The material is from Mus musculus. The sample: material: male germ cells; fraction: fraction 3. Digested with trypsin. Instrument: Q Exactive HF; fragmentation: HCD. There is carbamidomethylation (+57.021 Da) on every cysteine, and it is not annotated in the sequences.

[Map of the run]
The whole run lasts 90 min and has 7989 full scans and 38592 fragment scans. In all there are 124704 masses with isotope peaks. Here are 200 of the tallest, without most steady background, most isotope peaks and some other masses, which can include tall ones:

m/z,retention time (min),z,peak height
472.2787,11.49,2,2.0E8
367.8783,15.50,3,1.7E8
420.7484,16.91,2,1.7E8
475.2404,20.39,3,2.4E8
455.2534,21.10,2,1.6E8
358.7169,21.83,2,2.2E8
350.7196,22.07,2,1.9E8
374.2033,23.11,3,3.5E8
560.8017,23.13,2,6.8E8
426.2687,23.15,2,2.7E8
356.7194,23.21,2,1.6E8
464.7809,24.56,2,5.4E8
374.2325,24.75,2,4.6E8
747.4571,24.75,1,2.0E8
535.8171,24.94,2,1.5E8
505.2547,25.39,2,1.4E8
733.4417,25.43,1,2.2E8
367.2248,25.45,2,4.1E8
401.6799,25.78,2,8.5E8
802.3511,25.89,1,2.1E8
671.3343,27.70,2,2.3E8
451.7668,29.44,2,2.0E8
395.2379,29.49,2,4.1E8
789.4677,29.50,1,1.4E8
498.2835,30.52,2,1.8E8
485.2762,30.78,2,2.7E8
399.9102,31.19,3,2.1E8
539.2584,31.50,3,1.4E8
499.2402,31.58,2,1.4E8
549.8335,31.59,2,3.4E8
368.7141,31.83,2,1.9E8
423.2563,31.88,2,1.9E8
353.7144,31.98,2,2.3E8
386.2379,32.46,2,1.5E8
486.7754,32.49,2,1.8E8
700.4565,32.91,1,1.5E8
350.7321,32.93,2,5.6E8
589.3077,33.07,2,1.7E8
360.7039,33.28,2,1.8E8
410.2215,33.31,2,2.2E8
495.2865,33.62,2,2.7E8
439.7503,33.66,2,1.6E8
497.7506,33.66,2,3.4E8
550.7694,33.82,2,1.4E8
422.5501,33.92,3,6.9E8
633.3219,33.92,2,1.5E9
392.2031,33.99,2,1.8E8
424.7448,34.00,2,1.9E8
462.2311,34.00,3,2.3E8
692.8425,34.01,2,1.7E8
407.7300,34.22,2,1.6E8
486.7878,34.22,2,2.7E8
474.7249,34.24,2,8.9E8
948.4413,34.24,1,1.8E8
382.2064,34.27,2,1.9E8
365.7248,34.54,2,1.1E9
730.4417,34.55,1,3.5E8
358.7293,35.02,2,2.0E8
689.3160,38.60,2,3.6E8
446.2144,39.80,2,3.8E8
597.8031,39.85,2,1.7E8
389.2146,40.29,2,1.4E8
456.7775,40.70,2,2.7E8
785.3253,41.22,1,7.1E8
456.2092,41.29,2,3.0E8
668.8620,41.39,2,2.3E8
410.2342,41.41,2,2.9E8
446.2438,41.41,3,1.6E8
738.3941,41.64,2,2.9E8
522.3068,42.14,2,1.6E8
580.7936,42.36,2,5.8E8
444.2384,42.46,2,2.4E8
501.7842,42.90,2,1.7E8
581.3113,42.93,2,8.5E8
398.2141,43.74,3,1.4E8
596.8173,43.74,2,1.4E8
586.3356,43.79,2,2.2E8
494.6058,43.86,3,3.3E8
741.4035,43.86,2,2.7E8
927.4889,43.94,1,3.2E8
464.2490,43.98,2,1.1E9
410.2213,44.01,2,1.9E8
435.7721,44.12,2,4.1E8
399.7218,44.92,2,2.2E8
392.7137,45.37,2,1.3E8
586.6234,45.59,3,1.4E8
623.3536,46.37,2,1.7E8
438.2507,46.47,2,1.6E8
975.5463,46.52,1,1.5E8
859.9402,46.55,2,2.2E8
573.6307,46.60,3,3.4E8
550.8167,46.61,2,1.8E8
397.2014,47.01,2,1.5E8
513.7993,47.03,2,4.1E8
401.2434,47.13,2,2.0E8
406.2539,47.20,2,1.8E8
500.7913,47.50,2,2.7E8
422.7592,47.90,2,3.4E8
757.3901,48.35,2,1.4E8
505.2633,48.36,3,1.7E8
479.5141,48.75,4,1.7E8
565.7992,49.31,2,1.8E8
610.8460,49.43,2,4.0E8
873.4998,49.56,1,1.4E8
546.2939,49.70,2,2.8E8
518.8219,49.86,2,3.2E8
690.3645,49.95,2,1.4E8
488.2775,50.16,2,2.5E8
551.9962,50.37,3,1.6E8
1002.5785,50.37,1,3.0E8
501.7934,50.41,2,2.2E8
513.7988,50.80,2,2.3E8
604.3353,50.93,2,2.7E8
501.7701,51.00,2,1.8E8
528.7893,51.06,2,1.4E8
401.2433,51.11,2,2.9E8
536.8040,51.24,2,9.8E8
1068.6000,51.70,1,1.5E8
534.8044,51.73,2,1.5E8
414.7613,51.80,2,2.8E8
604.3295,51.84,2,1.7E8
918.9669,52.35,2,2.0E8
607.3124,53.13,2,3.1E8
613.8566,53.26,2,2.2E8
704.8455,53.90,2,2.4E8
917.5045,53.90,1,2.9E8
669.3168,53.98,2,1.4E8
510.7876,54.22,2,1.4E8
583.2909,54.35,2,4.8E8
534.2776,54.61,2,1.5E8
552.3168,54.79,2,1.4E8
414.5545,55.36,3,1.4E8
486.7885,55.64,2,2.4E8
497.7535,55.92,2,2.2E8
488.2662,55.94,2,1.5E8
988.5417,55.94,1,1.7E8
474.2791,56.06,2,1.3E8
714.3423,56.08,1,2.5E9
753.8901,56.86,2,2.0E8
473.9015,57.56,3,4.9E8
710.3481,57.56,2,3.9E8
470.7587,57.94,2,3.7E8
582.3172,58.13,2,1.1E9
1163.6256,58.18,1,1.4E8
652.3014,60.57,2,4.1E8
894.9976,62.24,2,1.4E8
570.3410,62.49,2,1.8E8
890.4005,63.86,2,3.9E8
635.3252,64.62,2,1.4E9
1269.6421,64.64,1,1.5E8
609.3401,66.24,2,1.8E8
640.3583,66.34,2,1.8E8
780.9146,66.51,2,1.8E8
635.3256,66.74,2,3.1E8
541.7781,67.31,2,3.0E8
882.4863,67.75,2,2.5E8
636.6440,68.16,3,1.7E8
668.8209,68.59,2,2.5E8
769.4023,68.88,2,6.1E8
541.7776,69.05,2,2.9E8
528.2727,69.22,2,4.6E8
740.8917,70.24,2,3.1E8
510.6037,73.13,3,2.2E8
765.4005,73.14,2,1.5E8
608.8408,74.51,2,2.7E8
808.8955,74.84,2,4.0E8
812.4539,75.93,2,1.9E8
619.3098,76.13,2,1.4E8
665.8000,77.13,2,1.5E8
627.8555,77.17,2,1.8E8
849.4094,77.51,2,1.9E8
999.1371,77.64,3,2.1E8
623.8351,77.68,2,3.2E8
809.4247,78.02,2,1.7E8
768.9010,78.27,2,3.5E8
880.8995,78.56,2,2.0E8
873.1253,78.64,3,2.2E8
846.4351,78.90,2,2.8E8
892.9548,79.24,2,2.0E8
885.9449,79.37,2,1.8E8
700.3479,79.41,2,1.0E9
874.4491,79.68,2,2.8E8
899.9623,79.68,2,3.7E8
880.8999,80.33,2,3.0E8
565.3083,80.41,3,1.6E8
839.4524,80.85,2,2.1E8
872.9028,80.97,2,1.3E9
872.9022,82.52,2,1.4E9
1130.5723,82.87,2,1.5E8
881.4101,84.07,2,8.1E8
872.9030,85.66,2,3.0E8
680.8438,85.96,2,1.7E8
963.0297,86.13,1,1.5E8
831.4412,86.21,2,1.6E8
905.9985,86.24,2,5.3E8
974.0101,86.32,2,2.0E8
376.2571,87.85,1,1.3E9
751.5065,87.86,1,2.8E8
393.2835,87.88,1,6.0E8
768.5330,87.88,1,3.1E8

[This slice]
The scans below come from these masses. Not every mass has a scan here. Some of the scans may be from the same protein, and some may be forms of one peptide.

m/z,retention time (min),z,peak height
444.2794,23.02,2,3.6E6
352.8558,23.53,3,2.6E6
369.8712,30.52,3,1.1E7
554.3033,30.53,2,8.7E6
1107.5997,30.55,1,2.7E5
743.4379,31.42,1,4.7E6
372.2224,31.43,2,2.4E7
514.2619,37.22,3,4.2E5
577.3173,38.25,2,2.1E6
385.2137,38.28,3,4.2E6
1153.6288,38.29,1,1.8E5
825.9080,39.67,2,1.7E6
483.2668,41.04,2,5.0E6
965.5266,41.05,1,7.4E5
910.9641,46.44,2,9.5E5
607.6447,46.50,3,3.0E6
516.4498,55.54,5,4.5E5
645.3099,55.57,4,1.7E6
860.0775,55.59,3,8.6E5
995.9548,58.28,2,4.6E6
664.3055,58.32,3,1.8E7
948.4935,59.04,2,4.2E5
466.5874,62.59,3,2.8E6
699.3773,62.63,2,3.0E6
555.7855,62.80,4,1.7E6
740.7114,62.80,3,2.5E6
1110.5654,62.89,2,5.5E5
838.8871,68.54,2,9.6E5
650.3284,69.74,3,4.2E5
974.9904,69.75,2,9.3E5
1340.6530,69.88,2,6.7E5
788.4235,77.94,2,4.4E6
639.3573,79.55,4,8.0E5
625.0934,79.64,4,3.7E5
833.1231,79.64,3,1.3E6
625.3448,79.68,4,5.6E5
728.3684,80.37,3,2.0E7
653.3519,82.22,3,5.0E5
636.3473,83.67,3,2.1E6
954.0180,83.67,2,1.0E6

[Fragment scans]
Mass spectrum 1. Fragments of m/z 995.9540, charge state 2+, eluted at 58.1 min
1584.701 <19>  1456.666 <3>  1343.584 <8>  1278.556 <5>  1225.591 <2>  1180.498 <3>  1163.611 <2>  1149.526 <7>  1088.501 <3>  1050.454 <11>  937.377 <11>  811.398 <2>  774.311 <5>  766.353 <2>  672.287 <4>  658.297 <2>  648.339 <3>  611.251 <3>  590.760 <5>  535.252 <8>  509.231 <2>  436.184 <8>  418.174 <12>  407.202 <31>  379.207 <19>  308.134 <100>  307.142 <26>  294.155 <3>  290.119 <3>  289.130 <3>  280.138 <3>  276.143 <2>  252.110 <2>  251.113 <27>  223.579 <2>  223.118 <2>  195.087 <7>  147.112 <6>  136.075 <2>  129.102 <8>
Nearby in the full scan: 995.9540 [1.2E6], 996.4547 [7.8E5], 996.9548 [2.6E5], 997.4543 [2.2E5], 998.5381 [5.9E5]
Annotated peaks:
129.102: y(1)-H2O
136.075: immonium Y
147.112: y(1)
195.087: int(HG)
223.118: a(2)
251.113: b(2)
252.110: int(HN)
280.138: a(3)
289.130: y(2)-H2O
290.119: y(2)-NH3
294.155: int(HGV)
307.142: y(2)
308.134: b(3)
379.207: a(4)
407.202: b(4)
418.174: y(3)-H2O
436.184: y(3)
509.231: b(9)²⁺
535.252: y(4)
590.760: b(10)²⁺
611.251: int(PFDHN)
648.339: y(5)
672.287: b(11)²⁺
766.353: b(7)
811.398: y(6)
1088.501: y(8)
1180.498: b(10)
1343.584: b(11)
1456.666: b(12)
1584.701: y(12)
Sequence: [Acetyl]-AHGVPFDHNYYIVECK - confident, 99%
From: Homeobox protein Rhox13 (Rhox13, F6YCR7)

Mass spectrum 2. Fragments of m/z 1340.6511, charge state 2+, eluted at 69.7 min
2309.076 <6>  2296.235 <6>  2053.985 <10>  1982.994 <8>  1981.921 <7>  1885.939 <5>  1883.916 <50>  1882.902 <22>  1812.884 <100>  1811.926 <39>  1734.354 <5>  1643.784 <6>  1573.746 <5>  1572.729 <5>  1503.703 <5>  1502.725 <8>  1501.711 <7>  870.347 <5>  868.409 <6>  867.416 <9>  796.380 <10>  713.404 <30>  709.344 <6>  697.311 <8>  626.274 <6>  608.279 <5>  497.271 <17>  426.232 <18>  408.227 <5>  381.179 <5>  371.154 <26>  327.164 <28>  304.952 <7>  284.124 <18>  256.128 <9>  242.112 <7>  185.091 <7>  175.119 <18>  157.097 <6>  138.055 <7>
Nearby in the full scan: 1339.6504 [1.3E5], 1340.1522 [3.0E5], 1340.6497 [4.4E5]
Annotated peaks:
157.097: a(2)
175.119: y(1)
185.091: b(2)
242.112: b(3)
256.128: int(PSA)
284.124: int(PGE)
327.164: int(PSAA)
371.154: b(4)
426.232: int(PSAAV)
497.271: int(PSAAVA)
626.274: b(7)
697.311: b(8)
713.404: y(6)
796.380: b(9)
867.416: b(10)
1501.711: y(15)
1502.725: y(15)+i
1643.784: y(17)
1882.902: y(20)
1883.916: y(20)+i
Sequence: SPGEPSAAVAPAAAGCEAASAAAPAALWR as its M+2 isotope - fairly confident, 90%
From: NAD-dependent protein deacetylase sirtuin-1 (Sirt1, Q923E4)

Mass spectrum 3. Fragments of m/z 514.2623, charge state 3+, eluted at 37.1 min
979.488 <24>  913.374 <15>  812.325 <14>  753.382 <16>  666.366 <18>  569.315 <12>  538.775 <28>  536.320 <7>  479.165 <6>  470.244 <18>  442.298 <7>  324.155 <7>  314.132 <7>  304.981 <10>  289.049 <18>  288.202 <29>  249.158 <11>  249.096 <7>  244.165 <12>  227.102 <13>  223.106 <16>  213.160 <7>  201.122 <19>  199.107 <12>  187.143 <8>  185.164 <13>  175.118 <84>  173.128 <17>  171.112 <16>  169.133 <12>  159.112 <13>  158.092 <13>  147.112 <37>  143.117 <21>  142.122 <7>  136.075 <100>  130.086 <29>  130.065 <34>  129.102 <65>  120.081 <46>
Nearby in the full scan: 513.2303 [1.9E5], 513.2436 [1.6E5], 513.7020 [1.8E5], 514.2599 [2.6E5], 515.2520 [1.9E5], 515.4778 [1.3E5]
Annotated peaks:
136.075: immonium Y
158.092: y(1)-NH3
173.128: a(2)
175.118: y(1)
201.122: b(2)
314.132: int(PES)
324.155: int(PPE)
470.244: y(4)
538.775: y(10)²⁺
569.315: y(5)
666.366: y(6)
979.488: y(9)
Sequence: ISYTPPESPVASHR - confident, 99%
From: Transcription factor ETV6 (Etv6, P97360)

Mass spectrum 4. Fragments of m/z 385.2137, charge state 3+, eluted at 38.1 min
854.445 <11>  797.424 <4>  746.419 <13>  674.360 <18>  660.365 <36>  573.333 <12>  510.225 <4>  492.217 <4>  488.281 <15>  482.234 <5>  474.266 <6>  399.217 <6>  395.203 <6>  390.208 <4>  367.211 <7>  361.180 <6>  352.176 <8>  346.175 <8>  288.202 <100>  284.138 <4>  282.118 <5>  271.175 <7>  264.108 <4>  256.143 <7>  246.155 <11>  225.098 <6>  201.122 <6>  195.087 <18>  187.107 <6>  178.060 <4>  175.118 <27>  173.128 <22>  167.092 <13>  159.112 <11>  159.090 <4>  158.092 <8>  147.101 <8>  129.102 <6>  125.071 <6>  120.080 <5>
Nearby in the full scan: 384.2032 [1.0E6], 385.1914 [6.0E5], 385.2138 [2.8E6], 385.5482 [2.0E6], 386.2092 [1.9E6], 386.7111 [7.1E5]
Annotated peaks:
158.092: y(1)-NH3
159.112: a(2)
167.092: int(GH-CO)
173.128: int(SL-CO)
175.118: y(1)
187.107: b(2)
195.087: int(GH)
201.122: int(SL)
225.098: int(HS)
264.108: int(GHS-H2O)
271.175: y(2)-NH3
282.118: int(GHS)
288.202: y(2)
390.208: y(7)-H2O²⁺
395.203: int(SLGH)
399.217: y(7)²⁺
474.266: y(4)
573.333: y(5)
660.365: y(6)
797.424: y(7)
854.445: y(8)
Sequence: VSLGHSVADLR - confident, 99%
From: N-acetylglucosamine-6-phosphate deacetylase (Amdhd2, Q8JZV7)

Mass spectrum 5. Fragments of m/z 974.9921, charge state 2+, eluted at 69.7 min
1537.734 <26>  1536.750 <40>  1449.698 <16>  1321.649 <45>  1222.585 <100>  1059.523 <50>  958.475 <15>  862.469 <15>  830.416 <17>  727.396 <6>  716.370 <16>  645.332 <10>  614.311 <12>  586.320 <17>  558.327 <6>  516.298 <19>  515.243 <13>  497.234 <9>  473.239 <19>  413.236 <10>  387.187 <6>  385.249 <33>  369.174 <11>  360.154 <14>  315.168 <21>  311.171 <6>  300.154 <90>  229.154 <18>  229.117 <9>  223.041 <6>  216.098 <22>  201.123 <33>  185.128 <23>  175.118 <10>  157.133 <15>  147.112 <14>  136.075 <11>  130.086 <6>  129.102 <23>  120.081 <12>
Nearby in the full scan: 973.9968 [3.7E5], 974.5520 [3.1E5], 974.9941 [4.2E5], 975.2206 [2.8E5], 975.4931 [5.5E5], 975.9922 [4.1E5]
Annotated peaks:
136.075: immonium Y
157.133: a(2)
185.128: b(2)
201.123: int(IS)
216.098: int(SQ)
229.117: int(DI)
229.154: y(2)
300.154: b(3)
315.168: int(SQV)
385.249: y(3)
387.187: int(ADIS)
413.236: b(4)
516.298: y(4)
645.332: y(5)
716.370: y(6)
727.396: b(7)
830.416: y(7)
958.475: y(8)
1059.523: y(9)
1222.585: y(10)
1321.649: y(11)
1449.698: y(12)
1536.750: y(13)
Sequence: IADISQVYTQNAEMRPL - confident, 99%
From: Proteasome subunit alpha type-6 (Psma6, Q9QUM9)

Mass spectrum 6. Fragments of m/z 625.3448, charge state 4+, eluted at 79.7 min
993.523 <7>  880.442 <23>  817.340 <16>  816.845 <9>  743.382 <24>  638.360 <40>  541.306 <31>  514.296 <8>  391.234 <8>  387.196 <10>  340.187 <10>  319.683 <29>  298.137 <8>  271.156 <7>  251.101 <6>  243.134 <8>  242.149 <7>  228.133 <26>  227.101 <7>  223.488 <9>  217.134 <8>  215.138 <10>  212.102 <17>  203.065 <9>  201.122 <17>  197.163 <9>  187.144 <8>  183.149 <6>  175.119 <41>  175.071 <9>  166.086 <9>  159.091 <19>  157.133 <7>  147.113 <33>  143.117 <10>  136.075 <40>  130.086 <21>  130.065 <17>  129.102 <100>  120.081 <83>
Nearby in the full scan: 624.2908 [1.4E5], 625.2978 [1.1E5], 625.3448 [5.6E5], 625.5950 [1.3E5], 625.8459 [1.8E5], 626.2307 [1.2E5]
Annotated peaks:
175.119: y(1)
228.133: b(2)
242.149: int(LGA)
271.156: y(5)²⁺
319.683: y(6)²⁺
340.187: int(PEL)
541.306: y(5)
638.360: y(6)
Sequence: VQPELKPLENEVLGALEPPTAPR as its M+1 isotope - tentative, 60%
From: E3 ubiquitin-protein ligase LRSAM1 (Lrsam1, Q80ZI6), if the peptide is right

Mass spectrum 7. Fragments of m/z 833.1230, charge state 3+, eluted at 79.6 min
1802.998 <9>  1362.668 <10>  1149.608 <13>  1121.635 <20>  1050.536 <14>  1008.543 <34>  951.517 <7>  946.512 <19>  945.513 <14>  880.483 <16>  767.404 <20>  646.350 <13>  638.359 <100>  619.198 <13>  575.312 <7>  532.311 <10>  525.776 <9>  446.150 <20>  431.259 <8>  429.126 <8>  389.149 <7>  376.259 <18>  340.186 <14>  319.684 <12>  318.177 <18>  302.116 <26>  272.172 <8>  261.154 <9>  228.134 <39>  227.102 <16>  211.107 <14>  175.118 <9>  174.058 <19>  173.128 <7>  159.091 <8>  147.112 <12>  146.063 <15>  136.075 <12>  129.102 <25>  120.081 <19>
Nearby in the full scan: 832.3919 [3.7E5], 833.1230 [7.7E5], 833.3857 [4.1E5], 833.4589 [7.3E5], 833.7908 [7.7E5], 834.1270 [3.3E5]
Annotated peaks:
175.118: y(1)
211.107: b(2)-NH3
227.102: int(PE)
228.134: b(2)
272.172: y(2)
319.684: y(6)²⁺
340.186: int(PEL)
638.359: y(6)
767.404: y(7)
880.483: y(8)
951.517: y(9)
1008.543: y(10)
1121.635: y(11)
Sequence: VQPELKPLENEVLGALEPPTAPR - fairly confident, 90%
From: E3 ubiquitin-protein ligase LRSAM1 (Lrsam1, Q80ZI6)

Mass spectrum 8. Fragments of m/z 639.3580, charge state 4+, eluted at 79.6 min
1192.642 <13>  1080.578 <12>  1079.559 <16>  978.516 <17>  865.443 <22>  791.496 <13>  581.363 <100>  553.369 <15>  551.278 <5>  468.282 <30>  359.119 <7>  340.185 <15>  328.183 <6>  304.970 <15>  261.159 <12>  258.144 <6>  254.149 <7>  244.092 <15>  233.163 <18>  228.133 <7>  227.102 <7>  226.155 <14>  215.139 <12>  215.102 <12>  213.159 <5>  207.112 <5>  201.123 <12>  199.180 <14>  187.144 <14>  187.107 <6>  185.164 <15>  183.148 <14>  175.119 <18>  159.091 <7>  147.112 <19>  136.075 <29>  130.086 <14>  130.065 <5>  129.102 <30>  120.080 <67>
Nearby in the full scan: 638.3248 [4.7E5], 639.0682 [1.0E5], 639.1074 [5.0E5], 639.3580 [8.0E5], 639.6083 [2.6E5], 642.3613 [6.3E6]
Annotated peaks:
120.080: immonium F
129.102: y(1)-H2O
130.086: y(1)-NH3
147.112: y(1)
185.164: int(VL-CO)
187.107: int(DV-CO)
187.144: int(LT-CO)
213.159: int(VL)
215.102: int(DV)
215.139: int(LT)
226.155: b(2)
227.102: int(PE)
228.133: int(LN)
244.092: int(NE)
258.144: y(2)-NH3
328.183: int(DVL)
340.185: int(PEI)
359.119: int(NED)
468.282: b(4)
551.278: y(4)
553.369: a(5)
581.363: b(5)
791.496: b(7)
865.443: y(7)
978.516: y(8)
1079.559: y(9)
1192.642: y(10)
Sequence: KPEIIPLNEDVLLTLGKEEFQK as its M+1 isotope - fairly confident, 90%
From: Centromere protein K (Cenpk, Q9ESN5)

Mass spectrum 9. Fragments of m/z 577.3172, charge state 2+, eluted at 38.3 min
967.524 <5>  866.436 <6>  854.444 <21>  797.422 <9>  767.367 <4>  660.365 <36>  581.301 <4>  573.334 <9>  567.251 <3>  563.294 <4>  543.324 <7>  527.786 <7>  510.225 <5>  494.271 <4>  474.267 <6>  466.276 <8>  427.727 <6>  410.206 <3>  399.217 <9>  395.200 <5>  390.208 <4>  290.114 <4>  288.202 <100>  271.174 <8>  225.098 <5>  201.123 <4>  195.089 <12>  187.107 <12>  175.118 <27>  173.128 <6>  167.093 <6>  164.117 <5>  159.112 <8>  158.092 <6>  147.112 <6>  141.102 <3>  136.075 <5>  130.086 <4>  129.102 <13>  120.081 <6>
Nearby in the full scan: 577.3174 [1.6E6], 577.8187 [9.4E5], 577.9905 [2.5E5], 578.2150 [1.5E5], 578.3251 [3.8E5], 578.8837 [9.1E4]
Same neutral mass as scan 4, in a different charge state and at about the same time. Shared peaks include scan 4's y(1), y(2), y(4), y(5), y(6), y(7), y(7)²⁺ and y(8).
Annotated peaks:
158.092: y(1)-NH3
159.112: a(2)
167.093: int(GH-CO)
173.128: int(SL-CO)
175.118: y(1)
187.107: b(2)
195.089: int(GH)
201.123: int(SL)
225.098: int(HS)
271.174: y(2)-NH3
288.202: y(2)
390.208: y(7)-H2O²⁺
395.200: int(SLGH)
399.217: y(7)²⁺
427.727: y(8)²⁺
466.276: a(5)
474.267: y(4)
494.271: b(5)
527.786: y(10)²⁺
563.294: b(6)-H2O
573.334: y(5)
581.301: b(6)
660.365: y(6)
797.422: y(7)
854.444: y(8)
866.436: b(9)
967.524: y(9)
Sequence: VSLGHSVADLR - confident, 99%
From: N-acetylglucosamine-6-phosphate deacetylase (Amdhd2, Q8JZV7)

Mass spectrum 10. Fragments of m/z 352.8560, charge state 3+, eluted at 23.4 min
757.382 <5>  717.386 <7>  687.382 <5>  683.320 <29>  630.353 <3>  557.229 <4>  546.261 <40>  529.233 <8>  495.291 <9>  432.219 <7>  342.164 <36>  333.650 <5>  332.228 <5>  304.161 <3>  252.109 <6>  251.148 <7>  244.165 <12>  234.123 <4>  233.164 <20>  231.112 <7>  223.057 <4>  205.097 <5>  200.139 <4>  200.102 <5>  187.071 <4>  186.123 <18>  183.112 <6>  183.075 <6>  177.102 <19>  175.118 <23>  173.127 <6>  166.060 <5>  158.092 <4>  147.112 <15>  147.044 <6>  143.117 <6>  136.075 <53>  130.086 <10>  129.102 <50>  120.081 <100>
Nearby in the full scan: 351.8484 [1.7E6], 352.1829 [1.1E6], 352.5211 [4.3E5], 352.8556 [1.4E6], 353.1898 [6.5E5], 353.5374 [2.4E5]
Annotated peaks:
120.081: immonium F
158.092: y(1)-NH3
175.118: y(1)
233.164: a(2)
251.148: int(IH)
252.109: int(HN)
304.161: y(2)
333.650: y(5)-NH3²⁺
342.164: y(5)²⁺
432.219: y(3)
529.233: y(4)-NH3
546.261: y(4)
683.320: y(5)
Sequence: LFIHNQER - confident, 99%
From: Procollagen-lysine,2-oxoglutarate 5-dioxygenase 1 (Plod1, Q9R0E2)

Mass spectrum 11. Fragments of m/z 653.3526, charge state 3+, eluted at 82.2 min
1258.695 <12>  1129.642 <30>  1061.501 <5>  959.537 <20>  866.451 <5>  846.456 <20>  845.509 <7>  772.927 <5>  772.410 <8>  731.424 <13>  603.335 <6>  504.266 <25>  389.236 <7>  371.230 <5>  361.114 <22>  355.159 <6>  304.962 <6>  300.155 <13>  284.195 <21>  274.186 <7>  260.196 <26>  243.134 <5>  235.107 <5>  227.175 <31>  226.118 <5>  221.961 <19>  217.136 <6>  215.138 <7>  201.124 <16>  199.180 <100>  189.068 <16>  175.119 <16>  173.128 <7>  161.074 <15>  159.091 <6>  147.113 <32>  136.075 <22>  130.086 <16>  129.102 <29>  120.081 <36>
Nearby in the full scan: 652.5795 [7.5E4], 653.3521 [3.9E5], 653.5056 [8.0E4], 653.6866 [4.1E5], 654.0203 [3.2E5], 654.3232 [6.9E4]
Annotated peaks:
129.102: y(1)-H2O
130.086: y(1)-NH3
147.113: y(1)
161.074: int(GM-CO)
189.068: int(GM)
199.180: a(2)
215.138: int(IE-CO)
227.175: b(2)
243.134: int(IE)
260.196: y(2)
284.195: b(3)
300.155: int(IEG)
361.114: int(GMGD)
371.230: y(3)-H2O
389.236: y(3)
504.266: y(4)
603.335: y(5)
731.424: y(6)
772.410: y(14)²⁺
846.456: y(7)
866.451: y(16)²⁺
959.537: y(8)
1129.642: y(10)
1258.695: y(11)
Sequence: LLGMGDIEGLIDKVN[Deamidated]ELK - confident, 99%
From: Signal recognition particle subunit SRP54 (Srp54, P14576)

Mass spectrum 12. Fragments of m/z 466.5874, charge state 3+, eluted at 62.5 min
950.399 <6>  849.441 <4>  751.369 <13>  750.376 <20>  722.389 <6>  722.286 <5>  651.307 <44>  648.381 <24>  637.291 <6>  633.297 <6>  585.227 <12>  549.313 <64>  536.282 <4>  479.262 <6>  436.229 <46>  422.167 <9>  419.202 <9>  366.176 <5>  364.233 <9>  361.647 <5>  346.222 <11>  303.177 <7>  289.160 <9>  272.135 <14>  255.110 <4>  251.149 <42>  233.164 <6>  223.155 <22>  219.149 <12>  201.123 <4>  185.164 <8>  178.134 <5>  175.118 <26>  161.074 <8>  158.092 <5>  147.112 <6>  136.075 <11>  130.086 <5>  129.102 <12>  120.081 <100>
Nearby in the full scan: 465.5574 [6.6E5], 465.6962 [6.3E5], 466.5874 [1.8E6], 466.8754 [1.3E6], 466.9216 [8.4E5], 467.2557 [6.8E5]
Annotated peaks:
120.081: immonium F
158.092: y(1)-NH3
175.118: y(1)
223.155: a(2)
251.149: b(2)
272.135: y(2)-NH3
289.160: y(2)
346.222: b(3)-H2O
364.233: b(3)
419.202: y(3)-NH3
436.229: y(3)
479.262: b(4)
536.282: b(5)
549.313: y(4)
633.297: b(6)-H2O
648.381: y(5)
651.307: b(6)
750.376: b(7)
849.441: b(8)
Sequence: HLIDGDVVLFNR - confident, 99%
From: DNA-directed RNA polymerase subunit (Polr3a, B2RXC6)

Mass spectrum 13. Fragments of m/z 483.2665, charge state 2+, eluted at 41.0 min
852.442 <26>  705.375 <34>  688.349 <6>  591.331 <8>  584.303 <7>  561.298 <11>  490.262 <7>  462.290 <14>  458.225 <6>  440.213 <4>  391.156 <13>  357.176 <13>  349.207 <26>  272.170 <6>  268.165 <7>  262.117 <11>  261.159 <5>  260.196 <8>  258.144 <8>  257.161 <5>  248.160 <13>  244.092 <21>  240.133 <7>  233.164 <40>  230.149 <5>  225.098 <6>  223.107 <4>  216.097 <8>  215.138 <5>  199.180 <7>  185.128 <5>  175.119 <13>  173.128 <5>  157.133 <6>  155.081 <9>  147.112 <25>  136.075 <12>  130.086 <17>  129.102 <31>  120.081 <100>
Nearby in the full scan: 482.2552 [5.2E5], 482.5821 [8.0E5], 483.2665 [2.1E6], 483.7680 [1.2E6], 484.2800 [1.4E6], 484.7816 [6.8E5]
Annotated peaks:
120.081: immonium F
129.102: y(1)-H2O
130.086: y(1)-NH3
147.112: y(1)
215.138: int(LT)
216.097: int(NE-CO)
230.149: y(2)-H2O
233.164: a(2)
244.092: int(NE)
248.160: y(2)
261.159: b(2)
262.117: int(FN)
349.207: y(3)
357.176: int(NEL)
391.156: int(FNE)
458.225: int(NELT)
462.290: y(4)
591.331: y(5)
688.349: y(6)-NH3
705.375: y(6)
852.442: y(7)
Sequence: IFNELTTK - confident, 99%
From: Centromere protein K (Cenpk, Q9ESN5)

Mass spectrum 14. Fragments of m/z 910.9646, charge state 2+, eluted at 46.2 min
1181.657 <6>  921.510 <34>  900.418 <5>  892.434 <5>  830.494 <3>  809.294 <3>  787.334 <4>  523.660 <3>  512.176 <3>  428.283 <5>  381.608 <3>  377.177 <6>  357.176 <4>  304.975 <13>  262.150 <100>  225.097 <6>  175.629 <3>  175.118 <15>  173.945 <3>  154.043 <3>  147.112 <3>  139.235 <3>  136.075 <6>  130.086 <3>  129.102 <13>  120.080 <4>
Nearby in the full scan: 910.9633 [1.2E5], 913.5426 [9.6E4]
Annotated peaks:
120.080: immonium F
175.118: y(1)
225.097: b(2)
512.176: b(5)
787.334: b(7)
900.418: b(8)
921.510: y(9)
1181.657: y(11)
Sequence: SHDGDKFIPAPPSSPLR - fairly confident, 90%
From: CCR4-NOT transcription complex subunit 10 (Cnot10, Q8BH15)

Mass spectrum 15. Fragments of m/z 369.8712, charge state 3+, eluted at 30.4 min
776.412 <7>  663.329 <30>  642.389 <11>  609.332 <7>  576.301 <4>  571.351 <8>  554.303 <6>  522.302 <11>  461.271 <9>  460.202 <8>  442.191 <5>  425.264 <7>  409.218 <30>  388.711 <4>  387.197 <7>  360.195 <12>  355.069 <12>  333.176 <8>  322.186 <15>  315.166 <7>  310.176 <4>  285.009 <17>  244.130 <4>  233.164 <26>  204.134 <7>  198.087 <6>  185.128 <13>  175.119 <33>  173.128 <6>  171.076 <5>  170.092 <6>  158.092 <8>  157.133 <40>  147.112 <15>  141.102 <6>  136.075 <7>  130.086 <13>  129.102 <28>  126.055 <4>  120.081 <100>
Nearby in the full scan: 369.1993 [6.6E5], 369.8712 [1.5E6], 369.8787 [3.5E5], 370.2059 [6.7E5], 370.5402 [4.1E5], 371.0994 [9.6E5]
Annotated peaks:
120.081: immonium F
129.102: y(1)-H2O
130.086: y(1)-NH3
147.112: y(1)
157.133: int(IA-CO)
185.128: int(IA)
204.134: y(2)
233.164: a(2)
244.130: int(DK)
315.166: y(3)-H2O
333.176: y(3)
388.711: y(7)²⁺
460.202: int(SDKE)
461.271: y(4)
554.303: precursor²⁺
576.301: y(5)
663.329: y(6)
776.412: y(7)
Sequence: FIALSDKEGK - confident, 99%
From: NAD-dependent protein deacetylase sirtuin-1 (Sirt1, Q923E4)

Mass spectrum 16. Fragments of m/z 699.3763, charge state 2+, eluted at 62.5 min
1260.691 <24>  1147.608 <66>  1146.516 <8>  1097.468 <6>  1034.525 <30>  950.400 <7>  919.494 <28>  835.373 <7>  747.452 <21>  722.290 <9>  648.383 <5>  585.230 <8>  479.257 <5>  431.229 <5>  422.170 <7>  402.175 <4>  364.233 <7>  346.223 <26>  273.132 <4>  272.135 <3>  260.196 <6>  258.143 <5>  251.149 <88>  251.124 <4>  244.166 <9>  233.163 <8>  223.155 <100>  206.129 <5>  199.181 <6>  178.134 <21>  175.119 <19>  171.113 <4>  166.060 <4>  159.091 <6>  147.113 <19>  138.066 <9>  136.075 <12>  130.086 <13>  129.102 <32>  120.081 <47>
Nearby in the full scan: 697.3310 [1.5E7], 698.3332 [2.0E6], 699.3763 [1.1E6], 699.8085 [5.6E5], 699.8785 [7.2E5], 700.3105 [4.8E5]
Same neutral mass as scan 12, in a different charge state and at about the same time. The peaks in common include that scan's b(2), b(3), b(4), y(1) and y(5).
Annotated peaks:
120.081: immonium F
175.119: y(1)
223.155: a(2)
251.149: b(2)
272.135: y(2)-NH3
346.223: b(3)-H2O
364.233: b(3)
479.257: b(4)
648.383: y(5)
747.452: y(6)
919.494: y(8)
1034.525: y(9)
1147.608: y(10)
1260.691: y(11)
Sequence: HLIDGDVVLFNR - confident, 99%
From: DNA-directed RNA polymerase subunit (Polr3a, B2RXC6)
Probable co-eluting peptide: LGMFDLHYCDK, 2+, precursor 699.81. Ions: y(1) 147.113, b(2) 171.113, y(3) 422.170, y(4) 585.230, y(5) 722.290, y(6) 835.373, y(7) 950.400, y(8) 1097.468

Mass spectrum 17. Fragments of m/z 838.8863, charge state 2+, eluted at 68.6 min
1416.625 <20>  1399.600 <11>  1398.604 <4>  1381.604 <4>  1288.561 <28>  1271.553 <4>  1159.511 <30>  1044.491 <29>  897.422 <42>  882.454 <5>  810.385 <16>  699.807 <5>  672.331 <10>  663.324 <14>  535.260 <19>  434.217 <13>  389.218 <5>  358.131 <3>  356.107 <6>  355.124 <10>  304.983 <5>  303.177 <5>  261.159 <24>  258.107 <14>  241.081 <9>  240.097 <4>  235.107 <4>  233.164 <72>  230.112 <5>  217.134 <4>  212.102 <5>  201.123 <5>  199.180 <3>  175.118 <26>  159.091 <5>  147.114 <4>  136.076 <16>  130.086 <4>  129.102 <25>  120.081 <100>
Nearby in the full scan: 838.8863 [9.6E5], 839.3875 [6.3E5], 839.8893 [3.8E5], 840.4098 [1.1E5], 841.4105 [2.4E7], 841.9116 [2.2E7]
Annotated peaks:
120.081: immonium F
175.118: y(1)
212.102: int(QT-H2O)
230.112: int(QT)
233.164: a(2)
235.107: int(FS)
240.097: int(QE-H2O)
258.107: int(QE)
261.159: b(2)
303.177: y(2)
389.218: b(3)
434.217: y(3)
535.260: y(4)
663.324: y(5)
699.807: y(11)-H2O²⁺
810.385: y(6)
897.422: y(7)
1044.491: y(8)
1159.511: y(9)
1288.561: y(10)
1398.604: y(11)-H2O
1399.600: y(11)-NH3
1416.625: y(11)
Sequence: FIQEDFSFQTMQR - confident, 99%
From: E3 ubiquitin-protein ligase DZIP3 (Dzip3, Q7TPV2)

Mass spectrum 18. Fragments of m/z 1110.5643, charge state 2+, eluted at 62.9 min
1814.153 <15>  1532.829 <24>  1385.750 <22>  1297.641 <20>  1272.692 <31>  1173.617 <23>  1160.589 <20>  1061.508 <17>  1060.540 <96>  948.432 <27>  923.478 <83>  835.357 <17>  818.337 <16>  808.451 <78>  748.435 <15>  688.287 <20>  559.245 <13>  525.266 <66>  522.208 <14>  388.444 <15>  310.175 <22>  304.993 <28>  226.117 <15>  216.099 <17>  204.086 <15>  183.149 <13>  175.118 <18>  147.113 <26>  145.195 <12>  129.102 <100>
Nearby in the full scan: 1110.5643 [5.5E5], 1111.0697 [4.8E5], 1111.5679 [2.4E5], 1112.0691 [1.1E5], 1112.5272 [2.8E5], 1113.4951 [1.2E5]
Annotated peaks:
129.102: y(1)-H2O
147.113: y(1)
216.099: int(TN)
310.175: y(2)
525.266: y(4)
559.245: b(5)
688.287: b(6)
808.451: y(7)
818.337: b(7)-NH3
835.357: b(7)
923.478: y(8)
948.432: b(8)
1060.540: y(9)
1160.589: b(10)
1173.617: y(10)
1272.692: y(11)
1297.641: b(11)
1532.829: y(13)
Sequence: SDKNNEFIVIHN[Deamidated]GIITNYK - confident, 99%
From: Glutamine--fructose-6-phosphate aminotransferase [isomerizing] 1 (Gfpt1, P47856)

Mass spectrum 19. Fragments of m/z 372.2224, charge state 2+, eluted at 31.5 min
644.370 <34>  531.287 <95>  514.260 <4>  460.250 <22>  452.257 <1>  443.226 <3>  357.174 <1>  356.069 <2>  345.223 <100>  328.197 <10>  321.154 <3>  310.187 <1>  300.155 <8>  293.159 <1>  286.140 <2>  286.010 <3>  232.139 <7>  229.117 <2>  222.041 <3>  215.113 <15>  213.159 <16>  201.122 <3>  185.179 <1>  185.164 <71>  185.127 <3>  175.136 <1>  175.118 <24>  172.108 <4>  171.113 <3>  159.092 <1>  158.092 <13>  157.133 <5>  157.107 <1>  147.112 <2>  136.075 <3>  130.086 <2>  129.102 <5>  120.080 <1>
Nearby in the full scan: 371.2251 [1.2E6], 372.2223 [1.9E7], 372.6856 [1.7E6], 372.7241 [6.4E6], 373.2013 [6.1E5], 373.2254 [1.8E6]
Annotated peaks:
157.107: y(1)-H2O
157.133: int(LA-CO)
158.092: y(1)-NH3
171.113: int(LG)
175.118: y(1)
185.127: int(LA)
185.164: a(2)
201.122: int(DL-CO)
213.159: b(2)
215.113: y(2)-NH3
229.117: int(DL)
232.139: y(2)
286.140: int(DLG)
300.155: int(LAD)
328.197: y(3)-NH3
345.223: y(3)
357.174: int(ADLG)
443.226: y(4)-NH3
460.250: y(4)
514.260: y(5)-NH3
531.287: y(5)
644.370: y(6)
Sequence: VLADLGR - confident, 99%
From: Signal recognition particle subunit SRP54 (Srp54, P14576)

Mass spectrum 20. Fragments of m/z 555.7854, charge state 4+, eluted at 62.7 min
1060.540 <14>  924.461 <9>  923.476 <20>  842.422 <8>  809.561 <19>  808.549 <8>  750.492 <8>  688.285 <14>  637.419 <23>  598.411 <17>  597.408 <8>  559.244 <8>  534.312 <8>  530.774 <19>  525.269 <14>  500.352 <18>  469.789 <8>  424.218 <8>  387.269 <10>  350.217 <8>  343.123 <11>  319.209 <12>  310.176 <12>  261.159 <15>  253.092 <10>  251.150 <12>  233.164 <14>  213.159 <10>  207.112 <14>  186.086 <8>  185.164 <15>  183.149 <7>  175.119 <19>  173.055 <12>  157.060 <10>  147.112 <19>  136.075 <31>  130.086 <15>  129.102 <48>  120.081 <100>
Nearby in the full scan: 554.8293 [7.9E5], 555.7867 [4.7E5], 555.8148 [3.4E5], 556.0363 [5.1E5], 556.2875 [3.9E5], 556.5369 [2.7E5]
Same neutral mass as scan 18, in a different charge state and at about the same time. The peaks in common include that scan's b(5), b(6), y(1), y(2), y(4), y(8) and y(9).
Annotated peaks:
120.081: immonium F
129.102: y(1)-H2O
130.086: y(1)-NH3
136.075: immonium Y
147.112: y(1)
173.055: int(N[Deamidated]G)
185.164: int(IV-CO)
213.159: int(IV)
233.164: int(FI-CO)
251.150: int(IH)
253.092: int(HN[Deamidated])
261.159: int(FI)
310.176: y(2)
350.217: int(VIH)
424.218: y(3)
525.269: y(4)
530.774: y(9)²⁺
559.244: b(5)
688.285: b(6)
923.476: y(8)
1060.540: y(9)
Sequence: SDKNNEFIVIHN[Deamidated]GIITNYK - fairly confident, 85%
From: Glutamine--fructose-6-phosphate aminotransferase [isomerizing] 1 (Gfpt1, P47856)

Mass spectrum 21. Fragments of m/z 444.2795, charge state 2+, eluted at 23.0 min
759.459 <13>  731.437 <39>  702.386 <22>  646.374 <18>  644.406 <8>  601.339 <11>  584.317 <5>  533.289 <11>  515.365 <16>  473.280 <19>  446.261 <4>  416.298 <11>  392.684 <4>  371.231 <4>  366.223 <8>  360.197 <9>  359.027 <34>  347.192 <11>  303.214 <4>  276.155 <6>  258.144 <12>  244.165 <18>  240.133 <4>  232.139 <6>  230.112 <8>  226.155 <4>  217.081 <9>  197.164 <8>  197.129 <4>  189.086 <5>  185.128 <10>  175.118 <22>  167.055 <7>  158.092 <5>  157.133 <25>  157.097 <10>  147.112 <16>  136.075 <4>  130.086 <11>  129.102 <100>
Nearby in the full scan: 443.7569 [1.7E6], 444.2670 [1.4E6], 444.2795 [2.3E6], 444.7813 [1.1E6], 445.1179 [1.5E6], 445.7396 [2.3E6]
Annotated peaks:
129.102: y(1)-H2O
130.086: y(1)-NH3
147.112: y(1)
258.144: y(2)-H2O
276.155: y(2)
347.192: y(3)
371.231: b(7)²⁺
446.261: y(4)
533.289: y(5)
646.374: y(6)
759.459: y(7)
Sequence: KLLSVAEK - confident, 99%
From: Enhancer of mRNA-decapping protein 3 (Edc3, Q8K2D3)
Probable co-eluting peptide: GVSEVLKR, 2+, precursor 444.27. Ions: b(2) 157.097, y(1) 175.118, y(2) 303.214, y(3) 416.298, y(4) 515.365, y(5) 644.406, y(6) 731.437

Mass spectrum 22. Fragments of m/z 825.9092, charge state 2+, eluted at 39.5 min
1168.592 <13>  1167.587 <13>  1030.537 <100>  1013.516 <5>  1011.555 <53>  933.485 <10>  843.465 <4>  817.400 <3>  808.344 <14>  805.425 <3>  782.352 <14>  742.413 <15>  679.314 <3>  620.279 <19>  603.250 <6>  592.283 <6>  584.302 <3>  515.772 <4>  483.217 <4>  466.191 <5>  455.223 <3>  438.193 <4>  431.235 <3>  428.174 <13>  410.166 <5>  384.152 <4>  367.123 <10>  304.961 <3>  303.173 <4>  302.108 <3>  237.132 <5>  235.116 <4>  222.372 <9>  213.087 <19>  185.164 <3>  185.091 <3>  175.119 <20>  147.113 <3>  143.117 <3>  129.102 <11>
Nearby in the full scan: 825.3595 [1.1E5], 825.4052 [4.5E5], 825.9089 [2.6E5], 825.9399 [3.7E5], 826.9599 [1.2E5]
Annotated peaks:
175.119: y(1)
185.091: int(PD-CO)
213.087: int(PD)
235.116: int(HP)
237.132: int(VH)
303.173: y(2)
367.123: b(4)-NH3
384.152: b(4)
431.235: y(3)
455.223: a(5)
466.191: b(5)-NH3
483.217: b(5)
515.772: y(9)²⁺
584.302: y(10)²⁺
592.283: a(6)
603.250: b(6)-NH3
620.279: b(6)
805.425: y(6)
933.485: y(8)
1013.516: y(9)-NH3
1030.537: y(9)
1167.587: y(10)
1168.592: y(10)+i
Sequence: NGPDVHPGANFIQQR as its M+1 isotope - confident, 99%
From: DNA-directed RNA polymerase subunit (Polr3a, B2RXC6)

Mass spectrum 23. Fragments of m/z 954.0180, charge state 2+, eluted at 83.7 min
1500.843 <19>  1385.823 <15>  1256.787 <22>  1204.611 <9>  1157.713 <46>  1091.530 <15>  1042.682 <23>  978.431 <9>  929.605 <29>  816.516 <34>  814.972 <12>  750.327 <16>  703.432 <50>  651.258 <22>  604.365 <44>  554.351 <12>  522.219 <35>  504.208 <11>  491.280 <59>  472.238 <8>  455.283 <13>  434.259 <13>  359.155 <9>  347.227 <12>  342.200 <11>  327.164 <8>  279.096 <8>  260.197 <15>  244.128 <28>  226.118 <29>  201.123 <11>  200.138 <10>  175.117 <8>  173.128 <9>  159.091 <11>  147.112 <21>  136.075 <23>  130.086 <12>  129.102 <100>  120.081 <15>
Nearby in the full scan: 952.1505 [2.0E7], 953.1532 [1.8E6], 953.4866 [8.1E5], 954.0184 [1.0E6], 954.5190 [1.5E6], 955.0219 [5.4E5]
Annotated peaks:
129.102: y(1)-H2O
130.086: y(1)-NH3
136.075: immonium Y
147.112: y(1)
173.128: int(SL-CO)
201.123: int(SL)
244.128: int(DK)
260.197: y(2)
279.096: b(2)
342.200: int(DLL)
347.227: y(3)
359.155: int(DKD)
434.259: y(4)
455.283: int(DLLI)
472.238: int(KDEV)
491.280: y(5)
504.208: b(4)-H2O
522.219: b(4)
604.365: y(6)
651.258: b(5)
703.432: y(7)
750.327: b(6)
814.972: y(15)²⁺
816.516: y(8)
929.605: y(9)
978.431: b(8)
1042.682: y(10)
1091.530: b(9)
1157.713: y(11)
1204.611: b(10)
1256.787: y(12)
1385.823: y(13)
1500.843: y(14)
Sequence: YDKDEVDLLIVIGSSLK - confident, 99%
From: NAD-dependent protein deacetylase sirtuin-1 (Sirt1, Q923E4)

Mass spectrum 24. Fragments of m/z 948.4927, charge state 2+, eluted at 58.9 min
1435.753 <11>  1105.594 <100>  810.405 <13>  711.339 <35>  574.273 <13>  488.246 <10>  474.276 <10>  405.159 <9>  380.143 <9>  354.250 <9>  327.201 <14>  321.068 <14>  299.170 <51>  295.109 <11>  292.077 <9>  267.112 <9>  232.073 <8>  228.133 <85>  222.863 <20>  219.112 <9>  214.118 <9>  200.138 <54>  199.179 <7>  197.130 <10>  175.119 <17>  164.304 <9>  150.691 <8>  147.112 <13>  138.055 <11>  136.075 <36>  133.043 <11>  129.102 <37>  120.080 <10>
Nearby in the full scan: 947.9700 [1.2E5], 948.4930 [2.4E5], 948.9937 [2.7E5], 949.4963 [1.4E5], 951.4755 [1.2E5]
Annotated peaks:
129.102: y(1)-H2O
136.075: immonium Y
147.112: y(1)
200.138: a(2)
228.133: b(2)
299.170: b(3)
327.201: y(3)-H2O
380.143: int(YDT)
711.339: y(7)
810.405: y(8)
1105.594: y(11)
Sequence: NLAYDTLPVVVHGN[Deamidated]GPTK - leaning, 80%
From: Procollagen-lysine,2-oxoglutarate 5-dioxygenase 1 (Plod1, Q9R0E2), if the peptide is right

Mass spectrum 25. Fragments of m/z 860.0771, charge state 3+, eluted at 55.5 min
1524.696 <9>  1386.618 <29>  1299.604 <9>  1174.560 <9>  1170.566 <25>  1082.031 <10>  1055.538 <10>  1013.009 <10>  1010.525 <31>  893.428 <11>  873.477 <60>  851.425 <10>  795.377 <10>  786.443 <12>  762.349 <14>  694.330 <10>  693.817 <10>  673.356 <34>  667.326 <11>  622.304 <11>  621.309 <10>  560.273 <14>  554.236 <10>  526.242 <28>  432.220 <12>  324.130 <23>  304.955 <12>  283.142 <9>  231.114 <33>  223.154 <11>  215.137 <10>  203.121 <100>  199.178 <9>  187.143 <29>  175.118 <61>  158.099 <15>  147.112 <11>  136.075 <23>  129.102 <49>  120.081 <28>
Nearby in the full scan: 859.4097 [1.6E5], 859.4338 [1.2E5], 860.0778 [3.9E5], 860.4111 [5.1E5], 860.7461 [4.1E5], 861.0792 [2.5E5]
Annotated peaks:
120.081: immonium F
175.118: y(1)
203.121: a(2)
231.114: b(2)
324.130: int(ADH)
432.220: y(3)
526.242: a(5)
554.236: b(5)
560.273: y(4)
667.326: b(6)
673.356: y(5)
693.817: y(11)²⁺
762.349: y(12)²⁺
786.443: y(6)
795.377: b(7)
873.477: y(7)
1010.525: y(8)
1013.009: y(16)²⁺
1055.538: b(9)
1170.566: y(9)
1174.560: y(19)²⁺
1299.604: y(10)
1386.618: y(11)
Sequence: MVADHLQFLHSECHSIIQQER - confident, 99%
From: Cullin-2 (Cul2, Q9D4H8)

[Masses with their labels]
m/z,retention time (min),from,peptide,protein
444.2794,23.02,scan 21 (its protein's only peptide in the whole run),KLLSVAEK,Edc3 (rests on one peptide)
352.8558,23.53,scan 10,LFIHNQER,Plod1
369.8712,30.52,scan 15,FIALSDKEGK,Sirt1
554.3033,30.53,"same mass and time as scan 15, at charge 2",FIALSDKEGK,Sirt1
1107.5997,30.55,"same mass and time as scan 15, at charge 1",FIALSDKEGK,Sirt1
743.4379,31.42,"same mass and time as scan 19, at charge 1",VLADLGR,Srp54
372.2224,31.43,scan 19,VLADLGR,Srp54
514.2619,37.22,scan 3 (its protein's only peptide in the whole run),ISYTPPESPVASHR,Etv6 (rests on one peptide)
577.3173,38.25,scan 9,VSLGHSVADLR,Amdhd2
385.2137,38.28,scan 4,VSLGHSVADLR,Amdhd2
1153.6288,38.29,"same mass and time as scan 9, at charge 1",VSLGHSVADLR,Amdhd2
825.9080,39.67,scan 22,NGPDVHPGANFIQQR as its M+1 isotope,Polr3a
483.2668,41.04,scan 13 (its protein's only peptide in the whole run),IFNELTTK,Cenpk (rests on one peptide)
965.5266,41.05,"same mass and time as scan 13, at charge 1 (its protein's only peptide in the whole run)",IFNELTTK,Cenpk (rests on one peptide)
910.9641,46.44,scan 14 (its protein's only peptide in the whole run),SHDGDKFIPAPPSSPLR,Cnot10 (rests on one peptide)
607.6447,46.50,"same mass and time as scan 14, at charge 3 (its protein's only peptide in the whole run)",SHDGDKFIPAPPSSPLR,Cnot10 (rests on one peptide)
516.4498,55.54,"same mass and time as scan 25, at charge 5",MVADHLQFLHSECHSIIQQER,Cul2
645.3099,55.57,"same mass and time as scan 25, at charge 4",MVADHLQFLHSECHSIIQQER,Cul2
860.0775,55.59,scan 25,MVADHLQFLHSECHSIIQQER,Cul2
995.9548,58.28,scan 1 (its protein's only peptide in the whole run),[Acetyl]-AHGVPFDHNYYIVECK,Rhox13 (rests on one peptide)
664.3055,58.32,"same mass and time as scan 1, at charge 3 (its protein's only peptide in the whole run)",[Acetyl]-AHGVPFDHNYYIVECK,Rhox13 (rests on one peptide)
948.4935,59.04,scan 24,NLAYDTLPVVVHGN[Deamidated]GPTK (uncertain),"Plod1, if the peptide is right"
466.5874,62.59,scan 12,HLIDGDVVLFNR,Polr3a
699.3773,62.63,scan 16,HLIDGDVVLFNR,Polr3a
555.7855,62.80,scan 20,SDKNNEFIVIHN[Deamidated]GIITNYK,Gfpt1
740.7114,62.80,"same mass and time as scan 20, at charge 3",SDKNNEFIVIHN[Deamidated]GIITNYK,Gfpt1
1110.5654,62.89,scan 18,SDKNNEFIVIHN[Deamidated]GIITNYK,Gfpt1
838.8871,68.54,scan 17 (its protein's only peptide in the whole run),FIQEDFSFQTMQR,Dzip3 (rests on one peptide)
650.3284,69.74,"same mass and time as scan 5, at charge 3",IADISQVYTQNAEMRPL,Psma6
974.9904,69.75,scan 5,IADISQVYTQNAEMRPL,Psma6
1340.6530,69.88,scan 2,SPGEPSAAVAPAAAGCEAASAAAPAALWR as its M+2 isotope,Sirt1
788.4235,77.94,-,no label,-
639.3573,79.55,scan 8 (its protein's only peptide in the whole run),KPEIIPLNEDVLLTLGKEEFQK as its M+1 isotope,Cenpk (rests on one peptide)
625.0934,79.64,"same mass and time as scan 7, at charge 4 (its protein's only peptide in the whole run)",VQPELKPLENEVLGALEPPTAPR,Lrsam1 (rests on one peptide)
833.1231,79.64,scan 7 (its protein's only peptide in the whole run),VQPELKPLENEVLGALEPPTAPR,Lrsam1 (rests on one peptide)
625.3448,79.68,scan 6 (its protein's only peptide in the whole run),VQPELKPLENEVLGALEPPTAPR as its M+1 isotope (uncertain),"Lrsam1, if the peptide is right (rests on one peptide)"
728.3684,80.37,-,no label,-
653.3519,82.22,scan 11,LLGMGDIEGLIDKVN[Deamidated]ELK,Srp54
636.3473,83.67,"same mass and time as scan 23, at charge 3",YDKDEVDLLIVIGSSLK,Sirt1
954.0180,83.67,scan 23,YDKDEVDLLIVIGSSLK,Sirt1

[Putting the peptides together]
- Scans 2, 15 and 23: 3 peptides of NAD-dependent protein deacetylase sirtuin-1 (Sirt1, Q923E4). These scans cover residues 46-74, 321-330 and 420-436 of its 737 residues.
- Scans 8 and 13: 2 peptides of Centromere protein K (Cenpk, Q9ESN5). These scans cover residues 80-101 and 160-167 of its 271 residues.
- Scans 11 and 19: 2 peptides of Signal recognition particle subunit SRP54 (Srp54, P14576). These scans cover residues 2-8 and 294-311 of its 504 residues.
- Scans 12, 16 and 22: 2 peptides of DNA-directed RNA polymerase subunit (Polr3a, B2RXC6). These scans cover residues 410-424 and 453-464 of its 1390 residues.